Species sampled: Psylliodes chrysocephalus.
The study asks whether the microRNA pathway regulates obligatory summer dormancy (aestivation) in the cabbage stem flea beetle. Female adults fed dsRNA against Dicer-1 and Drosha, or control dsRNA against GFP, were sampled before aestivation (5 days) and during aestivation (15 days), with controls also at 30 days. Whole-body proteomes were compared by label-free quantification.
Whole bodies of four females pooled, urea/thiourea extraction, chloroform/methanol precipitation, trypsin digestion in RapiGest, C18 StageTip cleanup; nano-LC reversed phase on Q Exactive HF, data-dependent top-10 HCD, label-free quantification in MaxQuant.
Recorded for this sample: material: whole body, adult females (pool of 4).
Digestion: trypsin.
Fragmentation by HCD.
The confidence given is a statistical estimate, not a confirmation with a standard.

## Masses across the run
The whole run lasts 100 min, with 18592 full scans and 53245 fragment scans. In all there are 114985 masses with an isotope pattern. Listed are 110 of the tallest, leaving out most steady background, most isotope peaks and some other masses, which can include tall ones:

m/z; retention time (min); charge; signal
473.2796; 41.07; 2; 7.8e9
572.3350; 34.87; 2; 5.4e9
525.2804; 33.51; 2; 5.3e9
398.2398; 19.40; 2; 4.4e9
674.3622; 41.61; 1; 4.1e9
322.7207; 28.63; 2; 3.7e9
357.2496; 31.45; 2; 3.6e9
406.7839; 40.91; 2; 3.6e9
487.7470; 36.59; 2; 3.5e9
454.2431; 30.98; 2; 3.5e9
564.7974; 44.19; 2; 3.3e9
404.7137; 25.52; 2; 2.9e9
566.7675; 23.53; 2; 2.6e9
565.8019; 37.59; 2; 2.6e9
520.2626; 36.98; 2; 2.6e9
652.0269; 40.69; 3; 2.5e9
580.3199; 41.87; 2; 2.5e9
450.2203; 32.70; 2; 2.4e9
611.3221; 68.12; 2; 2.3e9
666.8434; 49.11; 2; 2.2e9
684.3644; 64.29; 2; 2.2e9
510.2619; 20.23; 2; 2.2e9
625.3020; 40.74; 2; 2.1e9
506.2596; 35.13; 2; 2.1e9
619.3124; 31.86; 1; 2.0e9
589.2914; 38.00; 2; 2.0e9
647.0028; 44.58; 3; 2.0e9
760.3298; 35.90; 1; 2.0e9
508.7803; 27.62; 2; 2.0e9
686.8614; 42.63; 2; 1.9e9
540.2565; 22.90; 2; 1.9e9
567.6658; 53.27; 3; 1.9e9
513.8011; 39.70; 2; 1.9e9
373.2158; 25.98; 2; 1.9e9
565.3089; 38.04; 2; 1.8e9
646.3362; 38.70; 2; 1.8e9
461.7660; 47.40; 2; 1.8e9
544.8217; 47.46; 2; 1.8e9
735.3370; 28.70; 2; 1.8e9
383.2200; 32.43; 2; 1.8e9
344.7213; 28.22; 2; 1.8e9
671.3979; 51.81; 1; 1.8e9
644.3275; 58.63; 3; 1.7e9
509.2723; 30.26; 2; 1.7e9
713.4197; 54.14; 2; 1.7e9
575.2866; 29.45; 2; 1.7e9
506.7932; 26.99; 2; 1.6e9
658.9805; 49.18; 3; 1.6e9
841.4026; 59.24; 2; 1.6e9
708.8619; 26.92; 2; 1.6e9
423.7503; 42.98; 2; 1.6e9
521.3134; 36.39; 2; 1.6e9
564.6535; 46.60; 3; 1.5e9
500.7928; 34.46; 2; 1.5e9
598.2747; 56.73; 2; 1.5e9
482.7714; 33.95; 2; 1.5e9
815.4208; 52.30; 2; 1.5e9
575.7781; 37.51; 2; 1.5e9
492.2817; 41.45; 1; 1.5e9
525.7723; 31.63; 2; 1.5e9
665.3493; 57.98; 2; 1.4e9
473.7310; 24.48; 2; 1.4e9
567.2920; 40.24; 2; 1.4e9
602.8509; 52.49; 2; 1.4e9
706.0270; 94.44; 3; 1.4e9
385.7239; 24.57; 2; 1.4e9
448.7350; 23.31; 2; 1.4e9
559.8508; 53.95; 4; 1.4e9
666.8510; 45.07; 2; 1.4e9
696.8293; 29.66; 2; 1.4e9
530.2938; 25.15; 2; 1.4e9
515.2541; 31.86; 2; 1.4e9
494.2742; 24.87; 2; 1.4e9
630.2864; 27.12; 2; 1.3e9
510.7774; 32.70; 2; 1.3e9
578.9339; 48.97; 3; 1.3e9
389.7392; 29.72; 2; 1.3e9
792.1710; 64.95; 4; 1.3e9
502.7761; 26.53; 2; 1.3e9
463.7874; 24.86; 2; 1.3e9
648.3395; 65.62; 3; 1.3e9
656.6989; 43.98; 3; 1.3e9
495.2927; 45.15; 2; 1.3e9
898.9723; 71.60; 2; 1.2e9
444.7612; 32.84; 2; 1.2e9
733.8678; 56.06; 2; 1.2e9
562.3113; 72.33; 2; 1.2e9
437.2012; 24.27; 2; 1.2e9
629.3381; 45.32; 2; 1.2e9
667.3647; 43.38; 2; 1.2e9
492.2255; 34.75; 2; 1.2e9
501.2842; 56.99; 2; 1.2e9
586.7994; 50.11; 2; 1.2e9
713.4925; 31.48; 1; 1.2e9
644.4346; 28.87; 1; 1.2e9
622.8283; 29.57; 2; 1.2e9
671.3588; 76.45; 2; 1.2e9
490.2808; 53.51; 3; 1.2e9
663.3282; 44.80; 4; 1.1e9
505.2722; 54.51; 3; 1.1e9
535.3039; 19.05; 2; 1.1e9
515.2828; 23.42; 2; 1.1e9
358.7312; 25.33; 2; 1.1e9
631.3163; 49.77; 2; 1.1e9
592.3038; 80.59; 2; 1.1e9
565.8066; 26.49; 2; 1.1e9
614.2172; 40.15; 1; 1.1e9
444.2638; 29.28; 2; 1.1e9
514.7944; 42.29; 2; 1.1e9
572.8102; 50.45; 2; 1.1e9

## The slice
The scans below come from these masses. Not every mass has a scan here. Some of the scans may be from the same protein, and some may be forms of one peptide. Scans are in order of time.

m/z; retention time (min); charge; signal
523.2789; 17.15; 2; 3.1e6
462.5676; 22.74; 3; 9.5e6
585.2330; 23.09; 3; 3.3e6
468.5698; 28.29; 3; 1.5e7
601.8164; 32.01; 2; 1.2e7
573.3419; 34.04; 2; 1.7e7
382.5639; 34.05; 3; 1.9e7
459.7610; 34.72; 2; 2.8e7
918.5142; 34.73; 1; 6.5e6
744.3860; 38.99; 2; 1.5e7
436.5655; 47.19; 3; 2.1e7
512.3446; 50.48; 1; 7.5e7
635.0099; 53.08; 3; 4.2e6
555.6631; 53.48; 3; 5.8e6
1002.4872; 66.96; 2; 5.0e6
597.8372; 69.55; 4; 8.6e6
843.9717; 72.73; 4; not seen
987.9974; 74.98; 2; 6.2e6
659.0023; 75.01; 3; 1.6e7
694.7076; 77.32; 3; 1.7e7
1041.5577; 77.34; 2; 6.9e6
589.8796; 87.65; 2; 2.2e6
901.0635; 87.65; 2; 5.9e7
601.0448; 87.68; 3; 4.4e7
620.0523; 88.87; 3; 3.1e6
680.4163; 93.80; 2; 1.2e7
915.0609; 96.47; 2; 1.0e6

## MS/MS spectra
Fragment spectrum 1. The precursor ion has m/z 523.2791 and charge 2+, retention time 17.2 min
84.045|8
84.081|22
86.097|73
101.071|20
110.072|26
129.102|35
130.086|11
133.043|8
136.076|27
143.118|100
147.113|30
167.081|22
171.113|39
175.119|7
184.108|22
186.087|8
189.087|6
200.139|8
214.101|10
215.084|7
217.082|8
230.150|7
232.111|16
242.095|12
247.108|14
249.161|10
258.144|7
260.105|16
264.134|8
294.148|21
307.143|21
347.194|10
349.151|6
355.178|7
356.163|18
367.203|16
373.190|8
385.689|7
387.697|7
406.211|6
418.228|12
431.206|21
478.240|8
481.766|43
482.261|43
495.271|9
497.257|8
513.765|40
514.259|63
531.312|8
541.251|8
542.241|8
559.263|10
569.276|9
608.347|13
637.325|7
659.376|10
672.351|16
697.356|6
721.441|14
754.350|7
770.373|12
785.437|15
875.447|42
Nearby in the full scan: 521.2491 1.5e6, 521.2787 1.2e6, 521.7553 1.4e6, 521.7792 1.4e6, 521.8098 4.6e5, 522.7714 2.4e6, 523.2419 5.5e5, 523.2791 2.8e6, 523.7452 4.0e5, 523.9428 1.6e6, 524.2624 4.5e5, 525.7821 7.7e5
Interpreted peaks:
147.113,y1
347.194,y3
418.228,y4
531.312,y5
659.376,y6
875.447,y8
171.113,b2
258.144,b3
129.102,y1-H2O
130.086,y1-NH3
143.118,a2
230.150,a3
84.045,immonium E-H2O
84.081,immonium K-NH3
86.097,immonium L/I
101.071,immonium Q
Call: AVSEQLAAEK
Confidence: near certain, 99%

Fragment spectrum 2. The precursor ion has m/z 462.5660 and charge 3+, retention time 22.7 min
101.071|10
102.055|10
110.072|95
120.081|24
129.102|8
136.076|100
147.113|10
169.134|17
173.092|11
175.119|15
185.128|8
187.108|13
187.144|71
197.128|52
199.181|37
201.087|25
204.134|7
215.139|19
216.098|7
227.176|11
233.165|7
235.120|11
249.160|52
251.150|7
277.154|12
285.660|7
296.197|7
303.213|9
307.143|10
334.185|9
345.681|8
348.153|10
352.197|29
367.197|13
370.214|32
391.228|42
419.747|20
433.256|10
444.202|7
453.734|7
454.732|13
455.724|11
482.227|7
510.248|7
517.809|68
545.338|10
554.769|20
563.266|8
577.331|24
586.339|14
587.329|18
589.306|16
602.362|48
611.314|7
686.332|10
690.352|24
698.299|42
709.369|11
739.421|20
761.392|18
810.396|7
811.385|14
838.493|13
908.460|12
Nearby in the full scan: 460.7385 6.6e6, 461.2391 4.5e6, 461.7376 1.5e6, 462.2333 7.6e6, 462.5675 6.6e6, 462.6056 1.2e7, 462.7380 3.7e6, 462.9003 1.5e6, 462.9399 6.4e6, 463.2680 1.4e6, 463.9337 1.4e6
Interpreted peaks:
147.113,y1
303.213,y2
589.306,y5
690.352,y6
345.681,y6(2+)
761.392,y7
908.460,y8
454.732,y8(2+)
554.769,y10(2+)
611.314,y11(2+)
277.154,b2
129.102,y1-H2O
510.248,y9-H2O(2+)
249.160,a2
348.153,AEF internal
102.055,immonium E
120.081,immonium F
136.076,immonium Y
Call: YLAEFATGNDRK selected as M+1
Confidence: very likely, 90%

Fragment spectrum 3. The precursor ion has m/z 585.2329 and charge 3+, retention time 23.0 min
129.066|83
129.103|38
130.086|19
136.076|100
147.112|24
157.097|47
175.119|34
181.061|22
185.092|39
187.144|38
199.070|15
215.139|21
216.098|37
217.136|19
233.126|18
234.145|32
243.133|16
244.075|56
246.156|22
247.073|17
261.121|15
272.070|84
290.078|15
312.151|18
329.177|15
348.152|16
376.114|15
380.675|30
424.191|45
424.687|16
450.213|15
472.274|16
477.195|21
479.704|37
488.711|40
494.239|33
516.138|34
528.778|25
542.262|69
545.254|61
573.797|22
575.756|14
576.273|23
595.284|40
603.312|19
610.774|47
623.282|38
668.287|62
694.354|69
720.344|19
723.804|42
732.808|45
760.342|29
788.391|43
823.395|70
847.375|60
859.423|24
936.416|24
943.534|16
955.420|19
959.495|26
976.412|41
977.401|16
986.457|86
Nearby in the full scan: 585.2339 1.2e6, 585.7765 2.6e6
Interpreted peaks:
175.119,y1
494.239,y4
623.282,y5
760.342,y6
380.675,y6(2+)
847.375,y7
424.191,y7(2+)
976.412,y8
488.711,y8(2+)
545.254,y9(2+)
610.774,y10(2+)
668.287,y11(2+)
732.808,y12(2+)
290.078,b2
479.704,y8-H2O(2+)
723.804,y12-H2O(2+)
272.070,b2-H2O
516.138,b4-H2O
Call: EC[Carbamidomethyl]EDMLESHESMTR
Confidence: near certain, 99%

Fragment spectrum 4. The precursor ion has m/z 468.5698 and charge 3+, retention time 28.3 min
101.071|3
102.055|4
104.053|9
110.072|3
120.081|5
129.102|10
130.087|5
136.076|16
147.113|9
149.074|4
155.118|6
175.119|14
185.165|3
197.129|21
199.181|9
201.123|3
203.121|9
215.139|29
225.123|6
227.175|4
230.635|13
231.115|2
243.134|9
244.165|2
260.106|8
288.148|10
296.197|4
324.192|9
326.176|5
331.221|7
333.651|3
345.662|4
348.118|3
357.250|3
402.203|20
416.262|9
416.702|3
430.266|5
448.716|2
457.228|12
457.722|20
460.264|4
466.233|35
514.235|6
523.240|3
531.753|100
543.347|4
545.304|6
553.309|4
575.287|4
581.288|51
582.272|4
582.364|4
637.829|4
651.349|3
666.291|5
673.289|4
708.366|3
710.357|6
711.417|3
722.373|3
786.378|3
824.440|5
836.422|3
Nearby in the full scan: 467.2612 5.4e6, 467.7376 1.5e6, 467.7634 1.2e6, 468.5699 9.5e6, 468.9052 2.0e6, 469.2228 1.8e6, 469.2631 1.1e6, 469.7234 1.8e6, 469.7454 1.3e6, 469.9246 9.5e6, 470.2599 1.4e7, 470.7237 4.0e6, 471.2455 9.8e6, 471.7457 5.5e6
Interpreted peaks:
175.119,y1
331.221,y2
460.264,y3
230.635,y3(2+)
575.287,y4
288.148,y4(2+)
345.662,y5(2+)
402.203,y6(2+)
466.233,y7(2+)
531.753,y8(2+)
581.288,y9(2+)
637.829,y10(2+)
243.134,b2
673.289,y5-NH3
786.378,y6-NH3
457.228,y7-H2O(2+)
457.722,y7-NH3(2+)
523.240,y8-NH3(2+)
225.123,b2-H2O
324.192,b3-H2O
102.055,a1
215.139,a2
203.121,VM-CO internal
231.115,VM internal
260.106,MQ internal
101.071,immonium Q
104.053,immonium M
Call: ELVMQLDDERR
Confidence: near certain, 99%

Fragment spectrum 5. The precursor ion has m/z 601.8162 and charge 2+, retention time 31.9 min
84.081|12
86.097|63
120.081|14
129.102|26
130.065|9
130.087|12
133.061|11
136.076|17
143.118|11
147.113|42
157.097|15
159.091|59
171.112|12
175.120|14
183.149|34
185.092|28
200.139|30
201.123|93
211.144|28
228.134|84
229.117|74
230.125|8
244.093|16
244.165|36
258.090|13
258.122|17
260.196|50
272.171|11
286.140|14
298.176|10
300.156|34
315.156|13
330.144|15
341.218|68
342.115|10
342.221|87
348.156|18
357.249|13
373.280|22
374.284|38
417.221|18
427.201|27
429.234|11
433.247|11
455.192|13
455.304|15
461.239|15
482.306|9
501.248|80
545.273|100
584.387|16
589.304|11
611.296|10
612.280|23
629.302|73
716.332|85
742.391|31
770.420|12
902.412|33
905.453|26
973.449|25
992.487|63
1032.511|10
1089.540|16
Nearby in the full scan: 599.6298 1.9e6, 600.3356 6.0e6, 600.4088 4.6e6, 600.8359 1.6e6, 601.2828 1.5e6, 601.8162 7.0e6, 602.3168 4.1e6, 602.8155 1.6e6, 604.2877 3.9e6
Interpreted peaks:
147.113,y1
244.165,y2
501.248,y4
629.302,y5
315.156,y5(2+)
742.391,y6
905.453,y7
992.487,y8
1089.540,y9
545.273,y9(2+)
211.144,b2
298.176,b3
461.239,b4
129.102,y1-H2O
130.087,y1-NH3
612.280,y5-NH3
183.149,a2
433.247,a4
330.144,PSY-H2O internal
348.156,PSY internal
84.081,immonium K-NH3
86.097,immonium L/I
136.076,immonium Y
Call: LPSYLQPC[Carbamidomethyl]PK
Confidence: near certain, 99%

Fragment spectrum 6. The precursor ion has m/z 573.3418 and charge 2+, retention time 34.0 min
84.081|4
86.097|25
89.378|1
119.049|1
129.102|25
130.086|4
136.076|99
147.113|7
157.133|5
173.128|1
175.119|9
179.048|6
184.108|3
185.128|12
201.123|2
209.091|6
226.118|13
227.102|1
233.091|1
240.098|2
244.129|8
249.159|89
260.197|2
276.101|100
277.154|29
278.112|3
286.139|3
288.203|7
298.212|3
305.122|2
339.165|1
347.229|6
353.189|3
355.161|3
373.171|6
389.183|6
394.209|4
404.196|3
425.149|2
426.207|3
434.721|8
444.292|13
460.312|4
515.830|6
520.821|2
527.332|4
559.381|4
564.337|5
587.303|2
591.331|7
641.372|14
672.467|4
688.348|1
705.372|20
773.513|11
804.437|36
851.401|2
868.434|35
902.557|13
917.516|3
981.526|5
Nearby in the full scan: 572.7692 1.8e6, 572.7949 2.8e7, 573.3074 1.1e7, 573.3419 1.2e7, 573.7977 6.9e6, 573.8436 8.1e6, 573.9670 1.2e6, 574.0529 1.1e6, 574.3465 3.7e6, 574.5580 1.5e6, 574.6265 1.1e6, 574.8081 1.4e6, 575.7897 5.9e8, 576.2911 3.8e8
Interpreted peaks:
147.113,y1
260.197,y2
347.229,y3
460.312,y4
559.381,y5
672.467,y6
773.513,y7
902.557,y8
515.830,y9(2+)
244.129,b2
373.171,b3
587.303,b5
129.102,y1-H2O
130.086,y1-NH3
226.118,b2-H2O
227.102,b2-NH3
355.161,b3-H2O
564.337,prec-H2O(2+)
84.081,immonium K-NH3
86.097,immonium L/I
Call: DKETLVLSLK
Confidence: near certain, 99%

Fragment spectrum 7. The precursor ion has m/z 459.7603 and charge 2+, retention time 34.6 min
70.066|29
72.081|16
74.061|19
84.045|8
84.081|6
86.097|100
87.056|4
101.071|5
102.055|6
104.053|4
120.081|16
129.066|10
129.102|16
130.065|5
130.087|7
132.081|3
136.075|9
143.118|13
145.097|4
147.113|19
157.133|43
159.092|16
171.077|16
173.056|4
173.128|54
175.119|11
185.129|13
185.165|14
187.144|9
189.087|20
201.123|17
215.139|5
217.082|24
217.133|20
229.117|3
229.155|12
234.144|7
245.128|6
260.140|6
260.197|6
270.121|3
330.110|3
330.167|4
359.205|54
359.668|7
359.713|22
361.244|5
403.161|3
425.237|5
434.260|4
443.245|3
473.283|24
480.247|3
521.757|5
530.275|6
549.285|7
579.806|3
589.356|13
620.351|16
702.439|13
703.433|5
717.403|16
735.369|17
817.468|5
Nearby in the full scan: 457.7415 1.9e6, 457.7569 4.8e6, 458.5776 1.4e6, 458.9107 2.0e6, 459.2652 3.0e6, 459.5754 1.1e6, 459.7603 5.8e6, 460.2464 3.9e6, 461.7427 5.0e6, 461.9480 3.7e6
Interpreted peaks:
147.113,y1
260.197,y2
361.244,y3
589.356,y5
702.439,y6
817.468,y7
217.082,b2
330.167,b3
129.102,y1-H2O
130.087,y1-NH3
229.155,y4-NH3(2+)
74.061,a1
189.087,a2
84.081,immonium K-NH3
86.097,immonium L/I
Call: TDIDLTIK
Confidence: near certain, 99%

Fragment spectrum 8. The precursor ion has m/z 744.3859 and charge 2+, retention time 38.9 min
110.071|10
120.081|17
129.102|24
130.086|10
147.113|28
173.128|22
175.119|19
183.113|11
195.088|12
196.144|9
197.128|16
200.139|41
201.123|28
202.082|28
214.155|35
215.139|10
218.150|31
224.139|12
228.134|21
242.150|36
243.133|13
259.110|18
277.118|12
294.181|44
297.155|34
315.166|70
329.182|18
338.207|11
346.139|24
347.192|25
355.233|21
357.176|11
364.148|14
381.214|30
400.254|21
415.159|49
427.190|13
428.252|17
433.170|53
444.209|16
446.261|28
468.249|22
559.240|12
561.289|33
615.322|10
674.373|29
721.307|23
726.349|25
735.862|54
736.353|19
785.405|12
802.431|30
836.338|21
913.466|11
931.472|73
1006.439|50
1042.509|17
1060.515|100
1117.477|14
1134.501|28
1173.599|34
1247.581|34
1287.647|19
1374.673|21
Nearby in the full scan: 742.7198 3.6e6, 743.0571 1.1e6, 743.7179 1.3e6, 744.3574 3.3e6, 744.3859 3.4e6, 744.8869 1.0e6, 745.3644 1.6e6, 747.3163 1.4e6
Interpreted peaks:
147.113,y1
218.150,y2
347.192,y3
446.261,y4
561.289,y5
674.373,y6
802.431,y7
931.472,y8
1060.515,y9
1173.599,y10
1287.647,y11
1374.673,y12
201.123,b2
315.166,b3
428.252,b4
1042.509,b9
129.102,y1-H2O
130.086,y1-NH3
200.139,y2-H2O
329.182,y3-H2O
785.405,y7-NH3
913.466,y8-H2O
183.113,b2-H2O
297.155,b3-H2O
173.128,a2
400.254,a4
202.082,SN internal
214.155,QL-CO internal
215.139,LE-CO internal
228.134,NL internal
242.150,QL internal
243.133,LE internal
357.176,NLE internal
444.209,SNLE internal
Call: ISNLEEQLDVEAK
Confidence: near certain, 99%

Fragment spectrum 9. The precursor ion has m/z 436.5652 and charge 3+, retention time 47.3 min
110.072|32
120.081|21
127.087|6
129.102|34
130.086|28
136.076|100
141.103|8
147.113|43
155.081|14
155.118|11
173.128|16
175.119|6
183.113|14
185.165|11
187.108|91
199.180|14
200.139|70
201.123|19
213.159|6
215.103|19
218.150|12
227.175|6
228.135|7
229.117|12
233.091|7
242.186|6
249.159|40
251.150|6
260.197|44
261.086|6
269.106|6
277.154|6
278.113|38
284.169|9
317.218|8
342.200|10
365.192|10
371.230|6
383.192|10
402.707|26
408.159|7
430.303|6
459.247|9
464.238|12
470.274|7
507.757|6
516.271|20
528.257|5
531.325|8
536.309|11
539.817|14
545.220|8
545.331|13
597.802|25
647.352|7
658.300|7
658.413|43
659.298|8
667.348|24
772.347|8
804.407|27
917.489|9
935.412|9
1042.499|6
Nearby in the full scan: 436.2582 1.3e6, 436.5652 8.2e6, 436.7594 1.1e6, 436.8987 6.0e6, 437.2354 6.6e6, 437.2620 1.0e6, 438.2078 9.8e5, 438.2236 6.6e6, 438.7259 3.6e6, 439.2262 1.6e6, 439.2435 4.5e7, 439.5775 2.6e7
Interpreted peaks:
147.113,y1
260.197,y2
536.309,y4
667.348,y5
804.407,y6
402.707,y6(2+)
917.489,y7
459.247,y7(2+)
516.271,y8(2+)
597.802,y9(2+)
277.154,b2
129.102,y1-H2O
130.086,y1-NH3
242.186,y2-H2O
371.230,y3-H2O
507.757,y8-NH3(2+)
249.159,a2
200.139,NL-CO internal
228.135,NL internal
251.150,LH internal
269.106,HM internal
278.113,YN internal
365.192,NLH internal
408.159,MFE internal
528.257,YNLH internal
545.220,HMFE internal
110.072,immonium H
120.081,immonium F
136.076,immonium Y
Call: LYNLHMFELK
Confidence: near certain, 99%
Apparently also in the isolation window: DVLDIVAK/2 at m/z 436.76, with b2 215.103, y2 218.150, y3 317.218, y4 430.303, y5 545.331, y6 658.413

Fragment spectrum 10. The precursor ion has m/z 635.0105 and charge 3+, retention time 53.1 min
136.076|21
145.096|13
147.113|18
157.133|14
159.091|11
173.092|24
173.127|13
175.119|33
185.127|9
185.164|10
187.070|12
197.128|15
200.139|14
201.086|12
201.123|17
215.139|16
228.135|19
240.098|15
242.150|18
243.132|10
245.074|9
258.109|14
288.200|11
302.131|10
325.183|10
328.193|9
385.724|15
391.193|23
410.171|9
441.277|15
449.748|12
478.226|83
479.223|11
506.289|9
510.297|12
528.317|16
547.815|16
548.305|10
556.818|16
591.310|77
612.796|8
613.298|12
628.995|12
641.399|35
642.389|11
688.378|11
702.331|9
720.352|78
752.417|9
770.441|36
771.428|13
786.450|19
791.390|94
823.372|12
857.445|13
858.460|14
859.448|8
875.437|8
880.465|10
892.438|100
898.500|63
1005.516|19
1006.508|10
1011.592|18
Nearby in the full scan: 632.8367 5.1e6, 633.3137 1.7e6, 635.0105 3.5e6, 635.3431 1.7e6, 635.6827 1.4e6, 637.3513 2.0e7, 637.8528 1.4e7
Interpreted peaks:
175.119,y1
391.193,y3
478.226,y4
591.310,y5
720.352,y6
791.390,y7
892.438,y8
1005.516,y9
200.139,b2
441.277,b4
528.317,b5
641.399,b6
770.441,b7
385.724,b7(2+)
898.500,b8
1011.592,b9
556.818,b10(2+)
547.815,b10-H2O(2+)
548.305,b10-NH3(2+)
145.096,TA-CO internal
173.092,TA internal
173.127,LS-CO internal
197.128,LT-H2O internal
201.086,AE internal
201.123,LS internal
215.139,LT internal
240.098,EQ-H2O internal
242.150,QL internal
243.132,IE internal
258.109,EQ internal
Call: KAQLSIEQLTAELSSER
Confidence: near certain, 99%

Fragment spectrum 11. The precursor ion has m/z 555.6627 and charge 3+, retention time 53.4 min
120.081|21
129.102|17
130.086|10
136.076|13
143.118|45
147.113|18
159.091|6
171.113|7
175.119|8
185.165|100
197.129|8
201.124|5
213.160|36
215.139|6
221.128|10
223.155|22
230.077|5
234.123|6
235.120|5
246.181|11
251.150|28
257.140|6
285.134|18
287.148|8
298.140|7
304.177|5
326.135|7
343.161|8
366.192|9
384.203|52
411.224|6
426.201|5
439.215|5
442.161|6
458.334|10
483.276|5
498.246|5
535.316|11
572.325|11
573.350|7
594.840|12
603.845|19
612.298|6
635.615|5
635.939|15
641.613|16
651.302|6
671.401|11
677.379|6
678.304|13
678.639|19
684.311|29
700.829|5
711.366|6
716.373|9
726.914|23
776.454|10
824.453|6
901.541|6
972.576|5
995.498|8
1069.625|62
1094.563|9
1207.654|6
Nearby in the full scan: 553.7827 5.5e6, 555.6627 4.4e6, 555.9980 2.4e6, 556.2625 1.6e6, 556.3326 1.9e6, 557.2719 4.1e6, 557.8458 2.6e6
Interpreted peaks:
147.113,y1
246.181,y2
458.334,y4
901.541,y8
972.576,y9
1069.625,y10
535.316,y10(2+)
603.845,y11(2+)
677.379,y12(2+)
726.914,y13(2+)
776.454,y14(2+)
213.160,b2
1207.654,b11
129.102,y1-H2O
130.086,y1-NH3
594.840,y11-H2O(2+)
185.165,a2
235.120,HP internal
257.140,FH-CO internal
285.134,FH internal
384.203,VFH internal
612.298,PASQLD internal
120.081,immonium F
Call: LVVFHPASQLDVLVK
Confidence: near certain, 99%

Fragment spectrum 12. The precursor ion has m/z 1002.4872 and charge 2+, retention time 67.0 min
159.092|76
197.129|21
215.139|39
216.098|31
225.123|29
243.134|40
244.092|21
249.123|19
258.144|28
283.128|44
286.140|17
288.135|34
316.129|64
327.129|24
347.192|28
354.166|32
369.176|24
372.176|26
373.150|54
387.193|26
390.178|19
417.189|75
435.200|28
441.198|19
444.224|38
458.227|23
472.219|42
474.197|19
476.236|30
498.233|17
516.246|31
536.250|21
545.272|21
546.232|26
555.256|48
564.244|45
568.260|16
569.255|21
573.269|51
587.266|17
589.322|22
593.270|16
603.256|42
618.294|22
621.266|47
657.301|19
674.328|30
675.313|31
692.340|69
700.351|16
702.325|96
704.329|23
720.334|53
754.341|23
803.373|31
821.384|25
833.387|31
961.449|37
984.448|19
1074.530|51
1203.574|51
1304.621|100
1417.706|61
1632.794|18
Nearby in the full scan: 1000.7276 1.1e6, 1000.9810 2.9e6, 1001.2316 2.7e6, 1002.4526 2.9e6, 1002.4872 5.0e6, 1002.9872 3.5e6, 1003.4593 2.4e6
Interpreted peaks:
347.192,y3
476.236,y4
589.322,y5
833.387,y7
961.449,y8
1074.530,y9
1203.574,y10
1304.621,y11
1417.706,y12
1632.794,y14
243.134,b2
372.176,b3
587.266,b5
700.351,b6
258.144,y2-H2O
458.227,y4-H2O
472.219,y8-H2O(2+)
225.123,b2-H2O
354.166,b3-H2O
441.198,b4-H2O
569.255,b5-H2O
215.139,a2
Call: ELESQLTELQEDLEAEK
Confidence: near certain, 99%

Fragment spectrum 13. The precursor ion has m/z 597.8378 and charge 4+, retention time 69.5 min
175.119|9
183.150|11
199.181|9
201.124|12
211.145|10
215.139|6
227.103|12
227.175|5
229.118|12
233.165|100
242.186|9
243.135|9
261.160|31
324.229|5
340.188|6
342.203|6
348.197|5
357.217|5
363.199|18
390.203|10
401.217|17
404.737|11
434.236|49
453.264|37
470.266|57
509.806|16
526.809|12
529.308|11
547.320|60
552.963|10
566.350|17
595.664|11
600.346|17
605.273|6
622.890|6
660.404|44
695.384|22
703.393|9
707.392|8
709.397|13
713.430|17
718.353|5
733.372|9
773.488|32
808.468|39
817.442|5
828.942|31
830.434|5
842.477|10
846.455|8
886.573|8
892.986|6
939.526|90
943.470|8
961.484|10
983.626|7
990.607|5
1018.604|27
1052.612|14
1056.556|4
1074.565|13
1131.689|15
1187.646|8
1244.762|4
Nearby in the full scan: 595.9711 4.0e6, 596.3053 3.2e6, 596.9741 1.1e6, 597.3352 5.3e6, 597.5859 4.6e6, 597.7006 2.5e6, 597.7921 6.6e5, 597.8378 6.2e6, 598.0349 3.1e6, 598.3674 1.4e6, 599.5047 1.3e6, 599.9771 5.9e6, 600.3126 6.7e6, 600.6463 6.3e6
Interpreted peaks: nothing assigned
Call: unassigned
A peptide near this m/z would explain some peaks: VNRPIDLPILLIASTR/3 at m/z 597.70, with y1 175.119, y3 363.199, y4 434.236, y5 547.320, y6 660.404, b6 695.384, y7 773.488, b7 808.468, y8 886.573, y9 983.626, b9 1018.604, b10 1131.689

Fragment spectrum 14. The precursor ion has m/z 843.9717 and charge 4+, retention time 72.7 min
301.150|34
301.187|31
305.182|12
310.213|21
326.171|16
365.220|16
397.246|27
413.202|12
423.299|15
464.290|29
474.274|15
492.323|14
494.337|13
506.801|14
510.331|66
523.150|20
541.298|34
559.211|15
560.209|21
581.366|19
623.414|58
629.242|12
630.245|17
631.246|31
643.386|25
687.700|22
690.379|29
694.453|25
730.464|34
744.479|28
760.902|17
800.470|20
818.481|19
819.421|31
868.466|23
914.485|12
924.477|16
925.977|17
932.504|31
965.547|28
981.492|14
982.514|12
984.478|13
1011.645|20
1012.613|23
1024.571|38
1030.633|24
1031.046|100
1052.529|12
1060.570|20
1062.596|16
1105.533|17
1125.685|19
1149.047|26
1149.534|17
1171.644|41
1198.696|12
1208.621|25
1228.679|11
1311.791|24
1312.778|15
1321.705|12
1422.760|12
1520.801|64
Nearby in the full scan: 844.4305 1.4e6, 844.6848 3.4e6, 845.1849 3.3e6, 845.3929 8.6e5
Interpreted peaks:
305.182,y3
690.379,y7
819.421,y8
932.504,y9
1060.570,y10
1520.801,y14
760.902,y14(2+)
868.466,y16(2+)
925.977,y17(2+)
982.514,y18(2+)
1031.046,y19(2+)
687.700,y19(3+)
1171.644,y22(2+)
1024.571,y29(3+)
1062.596,y30(3+)
301.150,b3
1198.696,b12
1311.791,b13
914.485,y9-H2O
506.801,b10-H2O(2+)
326.171,PID internal
413.202,PIDS internal
541.298,PIDSK internal
Call: SVNPGVLLHLPAIPIDSKPYSIQLESGLQGTK selected as M+1
Confidence: very likely, 90%

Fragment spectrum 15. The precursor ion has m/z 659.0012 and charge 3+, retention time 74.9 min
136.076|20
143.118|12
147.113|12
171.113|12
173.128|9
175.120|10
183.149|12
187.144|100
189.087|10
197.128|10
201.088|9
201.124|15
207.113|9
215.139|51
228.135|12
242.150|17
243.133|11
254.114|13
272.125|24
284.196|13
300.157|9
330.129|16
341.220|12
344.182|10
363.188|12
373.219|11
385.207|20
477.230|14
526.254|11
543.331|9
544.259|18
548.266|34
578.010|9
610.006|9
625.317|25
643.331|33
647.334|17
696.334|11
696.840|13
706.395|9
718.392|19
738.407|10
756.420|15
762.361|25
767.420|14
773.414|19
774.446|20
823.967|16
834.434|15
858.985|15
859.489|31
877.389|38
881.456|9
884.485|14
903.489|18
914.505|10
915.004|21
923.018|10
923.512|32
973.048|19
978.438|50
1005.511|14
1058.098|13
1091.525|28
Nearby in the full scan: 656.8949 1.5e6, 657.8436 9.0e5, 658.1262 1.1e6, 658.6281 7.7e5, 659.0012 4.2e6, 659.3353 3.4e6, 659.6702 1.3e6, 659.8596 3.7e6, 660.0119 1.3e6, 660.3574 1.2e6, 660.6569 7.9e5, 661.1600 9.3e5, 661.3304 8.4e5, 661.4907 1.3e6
Interpreted peaks:
147.113,y1
363.188,y3
477.230,y4
548.266,y5
647.334,y6
762.361,y7
877.389,y8
978.438,y9
1091.525,y10
215.139,b2
344.182,b3
544.259,b5
643.331,b6
756.420,b7
197.128,b2-H2O
526.254,b5-H2O
625.317,b6-H2O
738.407,b7-H2O
187.144,a2
143.118,VA-CO internal
171.113,VA internal
201.088,EA internal
242.150,LQ internal
243.133,LE internal
300.157,AEV internal
330.129,EAE internal
341.220,VLQ internal
Call: TLEAEVLQLTDDVANSEK
Confidence: near certain, 99%

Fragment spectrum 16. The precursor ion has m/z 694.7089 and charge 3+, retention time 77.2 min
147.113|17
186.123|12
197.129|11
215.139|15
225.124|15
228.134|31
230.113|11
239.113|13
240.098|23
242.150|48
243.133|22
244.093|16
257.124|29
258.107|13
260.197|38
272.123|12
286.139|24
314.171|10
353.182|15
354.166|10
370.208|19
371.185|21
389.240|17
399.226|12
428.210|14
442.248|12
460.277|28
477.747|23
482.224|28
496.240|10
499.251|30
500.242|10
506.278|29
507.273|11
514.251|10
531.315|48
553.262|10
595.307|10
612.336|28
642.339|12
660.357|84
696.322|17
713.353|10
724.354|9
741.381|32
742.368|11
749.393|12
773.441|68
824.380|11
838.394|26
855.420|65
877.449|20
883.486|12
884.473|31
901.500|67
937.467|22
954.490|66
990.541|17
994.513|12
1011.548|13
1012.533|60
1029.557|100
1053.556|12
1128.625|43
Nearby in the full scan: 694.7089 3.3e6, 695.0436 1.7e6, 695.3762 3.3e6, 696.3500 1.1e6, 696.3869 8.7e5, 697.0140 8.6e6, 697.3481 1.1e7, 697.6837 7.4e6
Interpreted peaks:
147.113,y1
260.197,y2
389.240,y3
460.277,y4
531.315,y5
660.357,y6
773.441,y7
901.500,y8
1029.557,y9
1128.625,y10
242.150,b2
370.208,b3
499.251,b4
612.336,b5
741.381,b6
855.420,b7
954.490,b8
1053.556,b9
883.486,y8-H2O
884.473,y8-NH3
442.248,y8-H2O(2+)
1011.548,y9-H2O
1012.533,y9-NH3
506.278,y9-H2O(2+)
225.124,b2-NH3
353.182,b3-NH3
482.224,b4-NH3
595.307,b5-NH3
724.354,b6-NH3
838.394,b7-NH3
937.467,b8-NH3
215.139,EL-CO internal
228.134,VQ internal
230.113,QE-CO internal
240.098,QE-H2O internal
243.133,EL internal
244.093,EN internal
257.124,QQ internal
258.107,QE internal
272.123,EAA internal
314.171,LEA internal
Call: LQQELENVVQQLEAAELK
Confidence: near certain, 99%

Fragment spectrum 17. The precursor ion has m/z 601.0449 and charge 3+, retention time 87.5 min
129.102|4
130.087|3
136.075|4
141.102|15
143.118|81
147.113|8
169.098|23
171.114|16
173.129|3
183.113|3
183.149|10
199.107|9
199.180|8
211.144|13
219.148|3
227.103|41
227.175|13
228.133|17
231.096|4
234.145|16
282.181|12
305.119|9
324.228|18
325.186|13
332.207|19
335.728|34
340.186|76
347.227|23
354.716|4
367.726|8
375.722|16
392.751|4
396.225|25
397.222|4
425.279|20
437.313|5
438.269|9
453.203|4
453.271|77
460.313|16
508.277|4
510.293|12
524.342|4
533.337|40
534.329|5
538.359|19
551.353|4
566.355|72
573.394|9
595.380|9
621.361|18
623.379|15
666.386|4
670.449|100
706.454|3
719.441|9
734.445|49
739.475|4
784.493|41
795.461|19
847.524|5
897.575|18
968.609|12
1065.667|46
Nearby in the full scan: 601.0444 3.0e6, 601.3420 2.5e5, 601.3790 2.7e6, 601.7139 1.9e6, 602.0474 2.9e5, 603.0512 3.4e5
Interpreted peaks:
147.113,y1
234.145,y2
347.227,y3
460.313,y4
573.394,y5
670.449,y6
335.728,y6(2+)
784.493,y7
392.751,y7(2+)
897.575,y8
968.609,y9
1065.667,y10
533.337,y10(2+)
171.114,b2
510.293,b5
623.379,b6
129.102,y1-H2O
130.087,y1-NH3
143.118,a2
595.380,a6
141.102,PA-CO internal
169.098,PA internal
183.149,IP-CO internal
199.107,PE-CO internal
199.180,LL-CO internal
211.144,IP internal
227.103,PE internal
227.175,LL internal
228.133,LN internal
282.181,IPA internal
324.228,LIP internal
325.186,LNP internal
340.186,IPE internal
396.225,PALN internal
437.313,LLIP internal
438.269,LNPL internal
453.271,IPEL internal
524.342,PLILS internal
566.355,PELLI internal
Call: GIPELLIPALNPLILSK
Confidence: near certain, 99%

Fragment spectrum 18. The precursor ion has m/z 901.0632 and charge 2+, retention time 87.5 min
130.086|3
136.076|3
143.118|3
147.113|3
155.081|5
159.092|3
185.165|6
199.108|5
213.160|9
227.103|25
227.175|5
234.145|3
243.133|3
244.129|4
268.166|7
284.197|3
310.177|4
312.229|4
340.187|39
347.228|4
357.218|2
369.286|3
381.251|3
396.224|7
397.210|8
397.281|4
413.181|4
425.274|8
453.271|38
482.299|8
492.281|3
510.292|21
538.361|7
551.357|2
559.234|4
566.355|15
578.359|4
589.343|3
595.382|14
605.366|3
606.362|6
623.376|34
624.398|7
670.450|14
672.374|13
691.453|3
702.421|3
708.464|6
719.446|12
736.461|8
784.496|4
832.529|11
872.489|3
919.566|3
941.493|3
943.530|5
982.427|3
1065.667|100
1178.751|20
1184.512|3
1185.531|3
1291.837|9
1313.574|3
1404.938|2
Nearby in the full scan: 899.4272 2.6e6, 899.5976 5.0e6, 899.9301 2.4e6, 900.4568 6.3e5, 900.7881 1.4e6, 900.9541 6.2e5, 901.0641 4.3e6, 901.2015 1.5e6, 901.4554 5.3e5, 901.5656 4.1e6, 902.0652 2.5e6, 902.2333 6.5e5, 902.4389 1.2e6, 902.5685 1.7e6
Same neutral mass as scan 17, in a different charge state and at about the same time. The peaks in common include that scan's b5, b6, y1, y2, y3, y6, y7 and y10.
Interpreted peaks:
147.113,y1
234.145,y2
347.228,y3
670.450,y6
784.496,y7
1065.667,y10
1178.751,y11
1291.837,y12
268.166,b3
397.210,b4
510.292,b5
623.376,b6
736.461,b7
130.086,y1-NH3
492.281,b5-H2O
605.366,b6-H2O
143.118,a2
482.299,a5
595.382,a6
708.464,a7
199.108,PE-CO internal
227.103,PE internal
227.175,LL internal
243.133,EL internal
340.187,IPE internal
396.224,PALN internal
453.271,IPEL internal
566.355,PELLI internal
606.362,PALNPL internal
Call: GIPELLIPALNPLILSK
Confidence: near certain, 98%

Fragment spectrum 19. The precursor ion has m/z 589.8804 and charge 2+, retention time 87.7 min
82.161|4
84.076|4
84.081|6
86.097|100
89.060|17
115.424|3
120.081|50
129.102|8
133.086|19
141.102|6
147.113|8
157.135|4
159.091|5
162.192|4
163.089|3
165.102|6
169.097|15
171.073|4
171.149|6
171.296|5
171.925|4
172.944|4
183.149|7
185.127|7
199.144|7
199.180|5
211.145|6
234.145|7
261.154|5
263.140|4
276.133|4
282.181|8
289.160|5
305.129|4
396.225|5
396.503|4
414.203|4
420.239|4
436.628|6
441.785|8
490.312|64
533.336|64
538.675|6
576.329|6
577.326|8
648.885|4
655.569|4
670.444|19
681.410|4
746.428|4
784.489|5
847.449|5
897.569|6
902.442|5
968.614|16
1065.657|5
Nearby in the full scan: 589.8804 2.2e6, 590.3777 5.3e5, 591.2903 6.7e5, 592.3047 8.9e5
Relative to scan 18, this peptide measures about 622.37 Da lighter. The two peak together, so the shorter may have broken off the longer in the ion source. Recurring here: that scan's y1, y2, y6, y7 and y10.
Interpreted peaks:
147.113,y1
234.145,y2
670.444,y6
784.489,y7
897.569,y8
968.614,y9
1065.657,y10
533.336,y10(2+)
211.145,b2
282.181,b3
129.102,y1-H2O
183.149,a2
141.102,PA-CO internal
157.135,AL-CO internal
169.097,PA internal
185.127,AL internal
396.225,PALN internal
84.081,immonium K-NH3
86.097,immonium L/I
Call: IPALNPLILSK
Confidence: near certain, 99%

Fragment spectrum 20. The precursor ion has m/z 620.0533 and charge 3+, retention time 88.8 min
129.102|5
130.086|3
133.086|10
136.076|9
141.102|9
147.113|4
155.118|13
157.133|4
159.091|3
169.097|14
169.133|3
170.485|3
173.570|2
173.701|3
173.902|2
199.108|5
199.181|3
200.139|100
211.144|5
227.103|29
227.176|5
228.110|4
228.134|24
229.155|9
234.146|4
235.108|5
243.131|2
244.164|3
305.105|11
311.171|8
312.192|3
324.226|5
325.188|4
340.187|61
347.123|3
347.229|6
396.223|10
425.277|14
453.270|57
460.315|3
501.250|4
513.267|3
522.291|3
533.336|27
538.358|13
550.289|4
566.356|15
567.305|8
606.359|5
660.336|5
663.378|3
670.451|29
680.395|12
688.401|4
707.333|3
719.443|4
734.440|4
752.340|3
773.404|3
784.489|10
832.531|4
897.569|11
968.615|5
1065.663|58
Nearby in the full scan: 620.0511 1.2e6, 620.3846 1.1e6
Compared with scan 17, this peptide measures about 57.03 Da heavier. The peaks in common include that scan's y3, y4, y6, y7, y8, y9, y10 and y10(2+). Shifted by that mass: that scan's b2 to 228.134, b5 to 567.305, b6 to 680.395.
Interpreted peaks:
147.113,y1
234.146,y2
347.229,y3
460.315,y4
670.451,y6
784.489,y7
897.569,y8
968.615,y9
1065.663,y10
533.336,y10(2+)
228.134,b2
325.188,b3
567.305,b5
680.395,b6
129.102,y1-H2O
130.086,y1-NH3
200.139,a2
141.102,PA-CO internal
169.097,PA internal
199.108,PE-CO internal
199.181,LL-CO internal
211.144,IP internal
227.103,PE internal
227.176,LL internal
243.131,EL internal
324.226,LIP internal
340.187,IPE internal
396.223,PALN internal
453.270,IPEL internal
566.356,PELLI internal
606.359,PALNPL internal
Call: [Carbamidomethyl]-GIPELLIPALNPLILSK
Confidence: likely, 70%

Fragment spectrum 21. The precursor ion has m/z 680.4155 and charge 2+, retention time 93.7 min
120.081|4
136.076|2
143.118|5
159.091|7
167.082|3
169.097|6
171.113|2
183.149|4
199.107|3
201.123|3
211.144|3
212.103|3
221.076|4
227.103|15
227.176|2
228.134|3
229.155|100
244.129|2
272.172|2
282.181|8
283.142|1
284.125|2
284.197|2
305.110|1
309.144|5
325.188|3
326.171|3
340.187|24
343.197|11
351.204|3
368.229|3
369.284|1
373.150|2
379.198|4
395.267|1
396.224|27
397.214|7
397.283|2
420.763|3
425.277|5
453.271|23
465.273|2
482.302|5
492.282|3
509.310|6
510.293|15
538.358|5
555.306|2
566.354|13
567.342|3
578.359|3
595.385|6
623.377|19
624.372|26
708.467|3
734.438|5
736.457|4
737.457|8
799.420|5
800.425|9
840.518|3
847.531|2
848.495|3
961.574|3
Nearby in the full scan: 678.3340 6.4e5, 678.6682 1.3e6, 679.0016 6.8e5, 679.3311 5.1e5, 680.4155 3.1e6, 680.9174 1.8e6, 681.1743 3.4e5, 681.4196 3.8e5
Compared with scan 18, the neutral mass is about 441.30 Da lighter. Shared peaks include that scan's b5, b6 and b7. Shifted by that mass: scan 18's y6 to 229.155 (y2 here), y7 to 343.197 (y3 here), y10 to 624.372 (y6 here), y11 to 737.457 (y7 here).
Interpreted peaks:
229.155,y2
343.197,y3
624.372,y6
737.457,y7
171.113,b2
510.293,b5
623.377,b6
736.457,b7
211.144,y2-H2O
325.188,y3-H2O
326.171,y3-NH3
379.198,b4-H2O
492.282,b5-H2O
143.118,a2
482.302,a5
595.385,a6
708.467,a7
169.097,PA internal
199.107,PE-CO internal
212.103,NP internal
227.103,PE internal
227.176,LL internal
228.134,LN internal
282.181,IPA internal
340.187,IPE internal
395.267,LIPA internal
396.224,PALN internal
453.271,IPEL internal
566.354,PELLI internal
Call: GIPELLIPALNPL
Confidence: near certain, 99%

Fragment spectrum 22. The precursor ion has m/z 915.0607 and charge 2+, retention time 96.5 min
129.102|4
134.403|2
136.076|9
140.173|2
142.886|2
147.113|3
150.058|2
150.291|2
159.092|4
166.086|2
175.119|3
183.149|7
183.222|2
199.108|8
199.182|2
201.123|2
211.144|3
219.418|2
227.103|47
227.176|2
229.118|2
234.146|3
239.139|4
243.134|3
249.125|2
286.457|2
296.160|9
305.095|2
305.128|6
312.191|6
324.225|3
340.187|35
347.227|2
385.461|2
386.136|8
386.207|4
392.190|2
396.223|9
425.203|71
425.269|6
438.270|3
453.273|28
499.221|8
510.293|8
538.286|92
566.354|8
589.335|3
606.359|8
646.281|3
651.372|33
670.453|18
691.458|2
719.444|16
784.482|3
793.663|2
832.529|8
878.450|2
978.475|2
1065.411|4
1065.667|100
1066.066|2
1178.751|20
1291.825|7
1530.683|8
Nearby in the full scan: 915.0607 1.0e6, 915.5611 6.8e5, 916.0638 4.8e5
Relative to scan 17, this peptide measures about 27.99 Da heavier. The peaks in common include scan 17's y1, y2, y3, y6 and y10. Moved by the same mass: scan 17's b2 to 199.108, b5 to 538.286, b6 to 651.372.
Interpreted peaks:
147.113,y1
234.146,y2
347.227,y3
670.453,y6
1065.667,y10
1178.751,y11
1291.825,y12
199.108,b2
296.160,b3
425.203,b4
538.286,b5
651.372,b6
129.102,y1-H2O
510.293,a5
183.149,IP-CO internal
199.182,LL-CO internal
201.123,LS internal
211.144,IP internal
227.103,PE internal
227.176,LL internal
243.134,EL internal
340.187,IPE internal
396.223,PALN internal
438.270,LNPL internal
453.273,IPEL internal
566.354,PELLI internal
606.359,PALNPL internal
Call: [Formyl]-GIPELLIPALNPLILSK
Confidence: very likely, 90%

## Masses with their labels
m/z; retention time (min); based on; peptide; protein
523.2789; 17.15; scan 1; AVSEQLAAEK; Myosin heavy chain, non-muscle (A0A9P0CKH4)
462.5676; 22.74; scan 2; YLAEFATGNDRK selected as M+1; 14-3-3 protein epsilon (A0A9P0CH04)
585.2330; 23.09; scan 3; EC[Carbamidomethyl]EDMLESHESMTR; Myosin heavy chain, non-muscle (A0A9P0CKH4)
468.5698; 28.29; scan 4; ELVMQLDDERR; Myosin heavy chain, non-muscle (A0A9P0CKH4)
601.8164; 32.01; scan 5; LPSYLQPC[Carbamidomethyl]PK; Uncharacterized protein (A0A9P0G6H4)
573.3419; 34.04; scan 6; DKETLVLSLK; Myosin heavy chain, non-muscle (A0A9P0CKH4)
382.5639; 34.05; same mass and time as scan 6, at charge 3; DKETLVLSLK; Myosin heavy chain, non-muscle (A0A9P0CKH4)
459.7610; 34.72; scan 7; TDIDLTIK; Uncharacterized protein (A0A9P0G6H4)
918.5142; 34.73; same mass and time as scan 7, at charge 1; TDIDLTIK; Uncharacterized protein (A0A9P0G6H4)
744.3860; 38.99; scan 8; ISNLEEQLDVEAK; Myosin heavy chain, non-muscle (A0A9P0CKH4)
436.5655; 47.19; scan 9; LYNLHMFELK; Uncharacterized protein (A0A9P0G6H4)
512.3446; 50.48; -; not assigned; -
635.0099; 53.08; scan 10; KAQLSIEQLTAELSSER; Myosin heavy chain, non-muscle (A0A9P0CKH4)
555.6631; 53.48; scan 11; LVVFHPASQLDVLVK; Nodal modulator 1 (A0A9P0GB56)
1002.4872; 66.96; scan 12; ELESQLTELQEDLEAEK; Myosin heavy chain, non-muscle (A0A9P0CKH4)
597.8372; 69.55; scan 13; not assigned; -
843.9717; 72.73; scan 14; SVNPGVLLHLPAIPIDSKPYSIQLESGLQGTK selected as M+1; Nodal modulator 1 (A0A9P0GB56)
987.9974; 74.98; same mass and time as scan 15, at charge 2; TLEAEVLQLTDDVANSEK; Myosin heavy chain, non-muscle (A0A9P0CKH4)
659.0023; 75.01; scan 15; TLEAEVLQLTDDVANSEK; Myosin heavy chain, non-muscle (A0A9P0CKH4)
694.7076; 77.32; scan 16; LQQELENVVQQLEAAELK; Myosin heavy chain, non-muscle (A0A9P0CKH4)
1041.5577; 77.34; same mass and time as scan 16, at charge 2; LQQELENVVQQLEAAELK; Myosin heavy chain, non-muscle (A0A9P0CKH4)
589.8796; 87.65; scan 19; IPALNPLILSK; Uncharacterized protein (A0A9P0G6H4)
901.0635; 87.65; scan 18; GIPELLIPALNPLILSK; Uncharacterized protein (A0A9P0G6H4)
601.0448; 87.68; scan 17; GIPELLIPALNPLILSK; Uncharacterized protein (A0A9P0G6H4)
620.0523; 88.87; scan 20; [Carbamidomethyl]-GIPELLIPALNPLILSK (uncertain); Uncharacterized protein (A0A9P0G6H4), if the peptide is right
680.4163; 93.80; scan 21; GIPELLIPALNPL; Uncharacterized protein (A0A9P0G6H4)
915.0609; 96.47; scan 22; [Formyl]-GIPELLIPALNPLILSK; Uncharacterized protein (A0A9P0G6H4)

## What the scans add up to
- Scans 1, 3, 4, 6, 8, 10, 12, 15 and 16: 9 peptides of Myosin heavy chain, non-muscle (PSYICH_LOCUS2261, A0A9P0CKH4). These scans cover residues 1124-1140, 1294-1311, 1471-1480, 1489-1498, 1693-1710, 1770-1786, 1832-1844, 1862-1872 and 1915-1928 of its 1982 residues.
- Scans 5, 7, 9, 17, 18, 19, 21 and 22: 6 peptides of Uncharacterized protein (PSYICH_LOCUS333, A0A9P0G6H4). These scans cover residues 21-30, 53-69, 86-95 and 169-176 of its 241 residues. Scan 20 may belong here too.
- Scans 11 and 14: 2 peptides of Nodal modulator 1 (PSYICH_LOCUS4463, A0A9P0GB56). These scans cover residues 967-981 and 1022-1053 of its 1164 residues.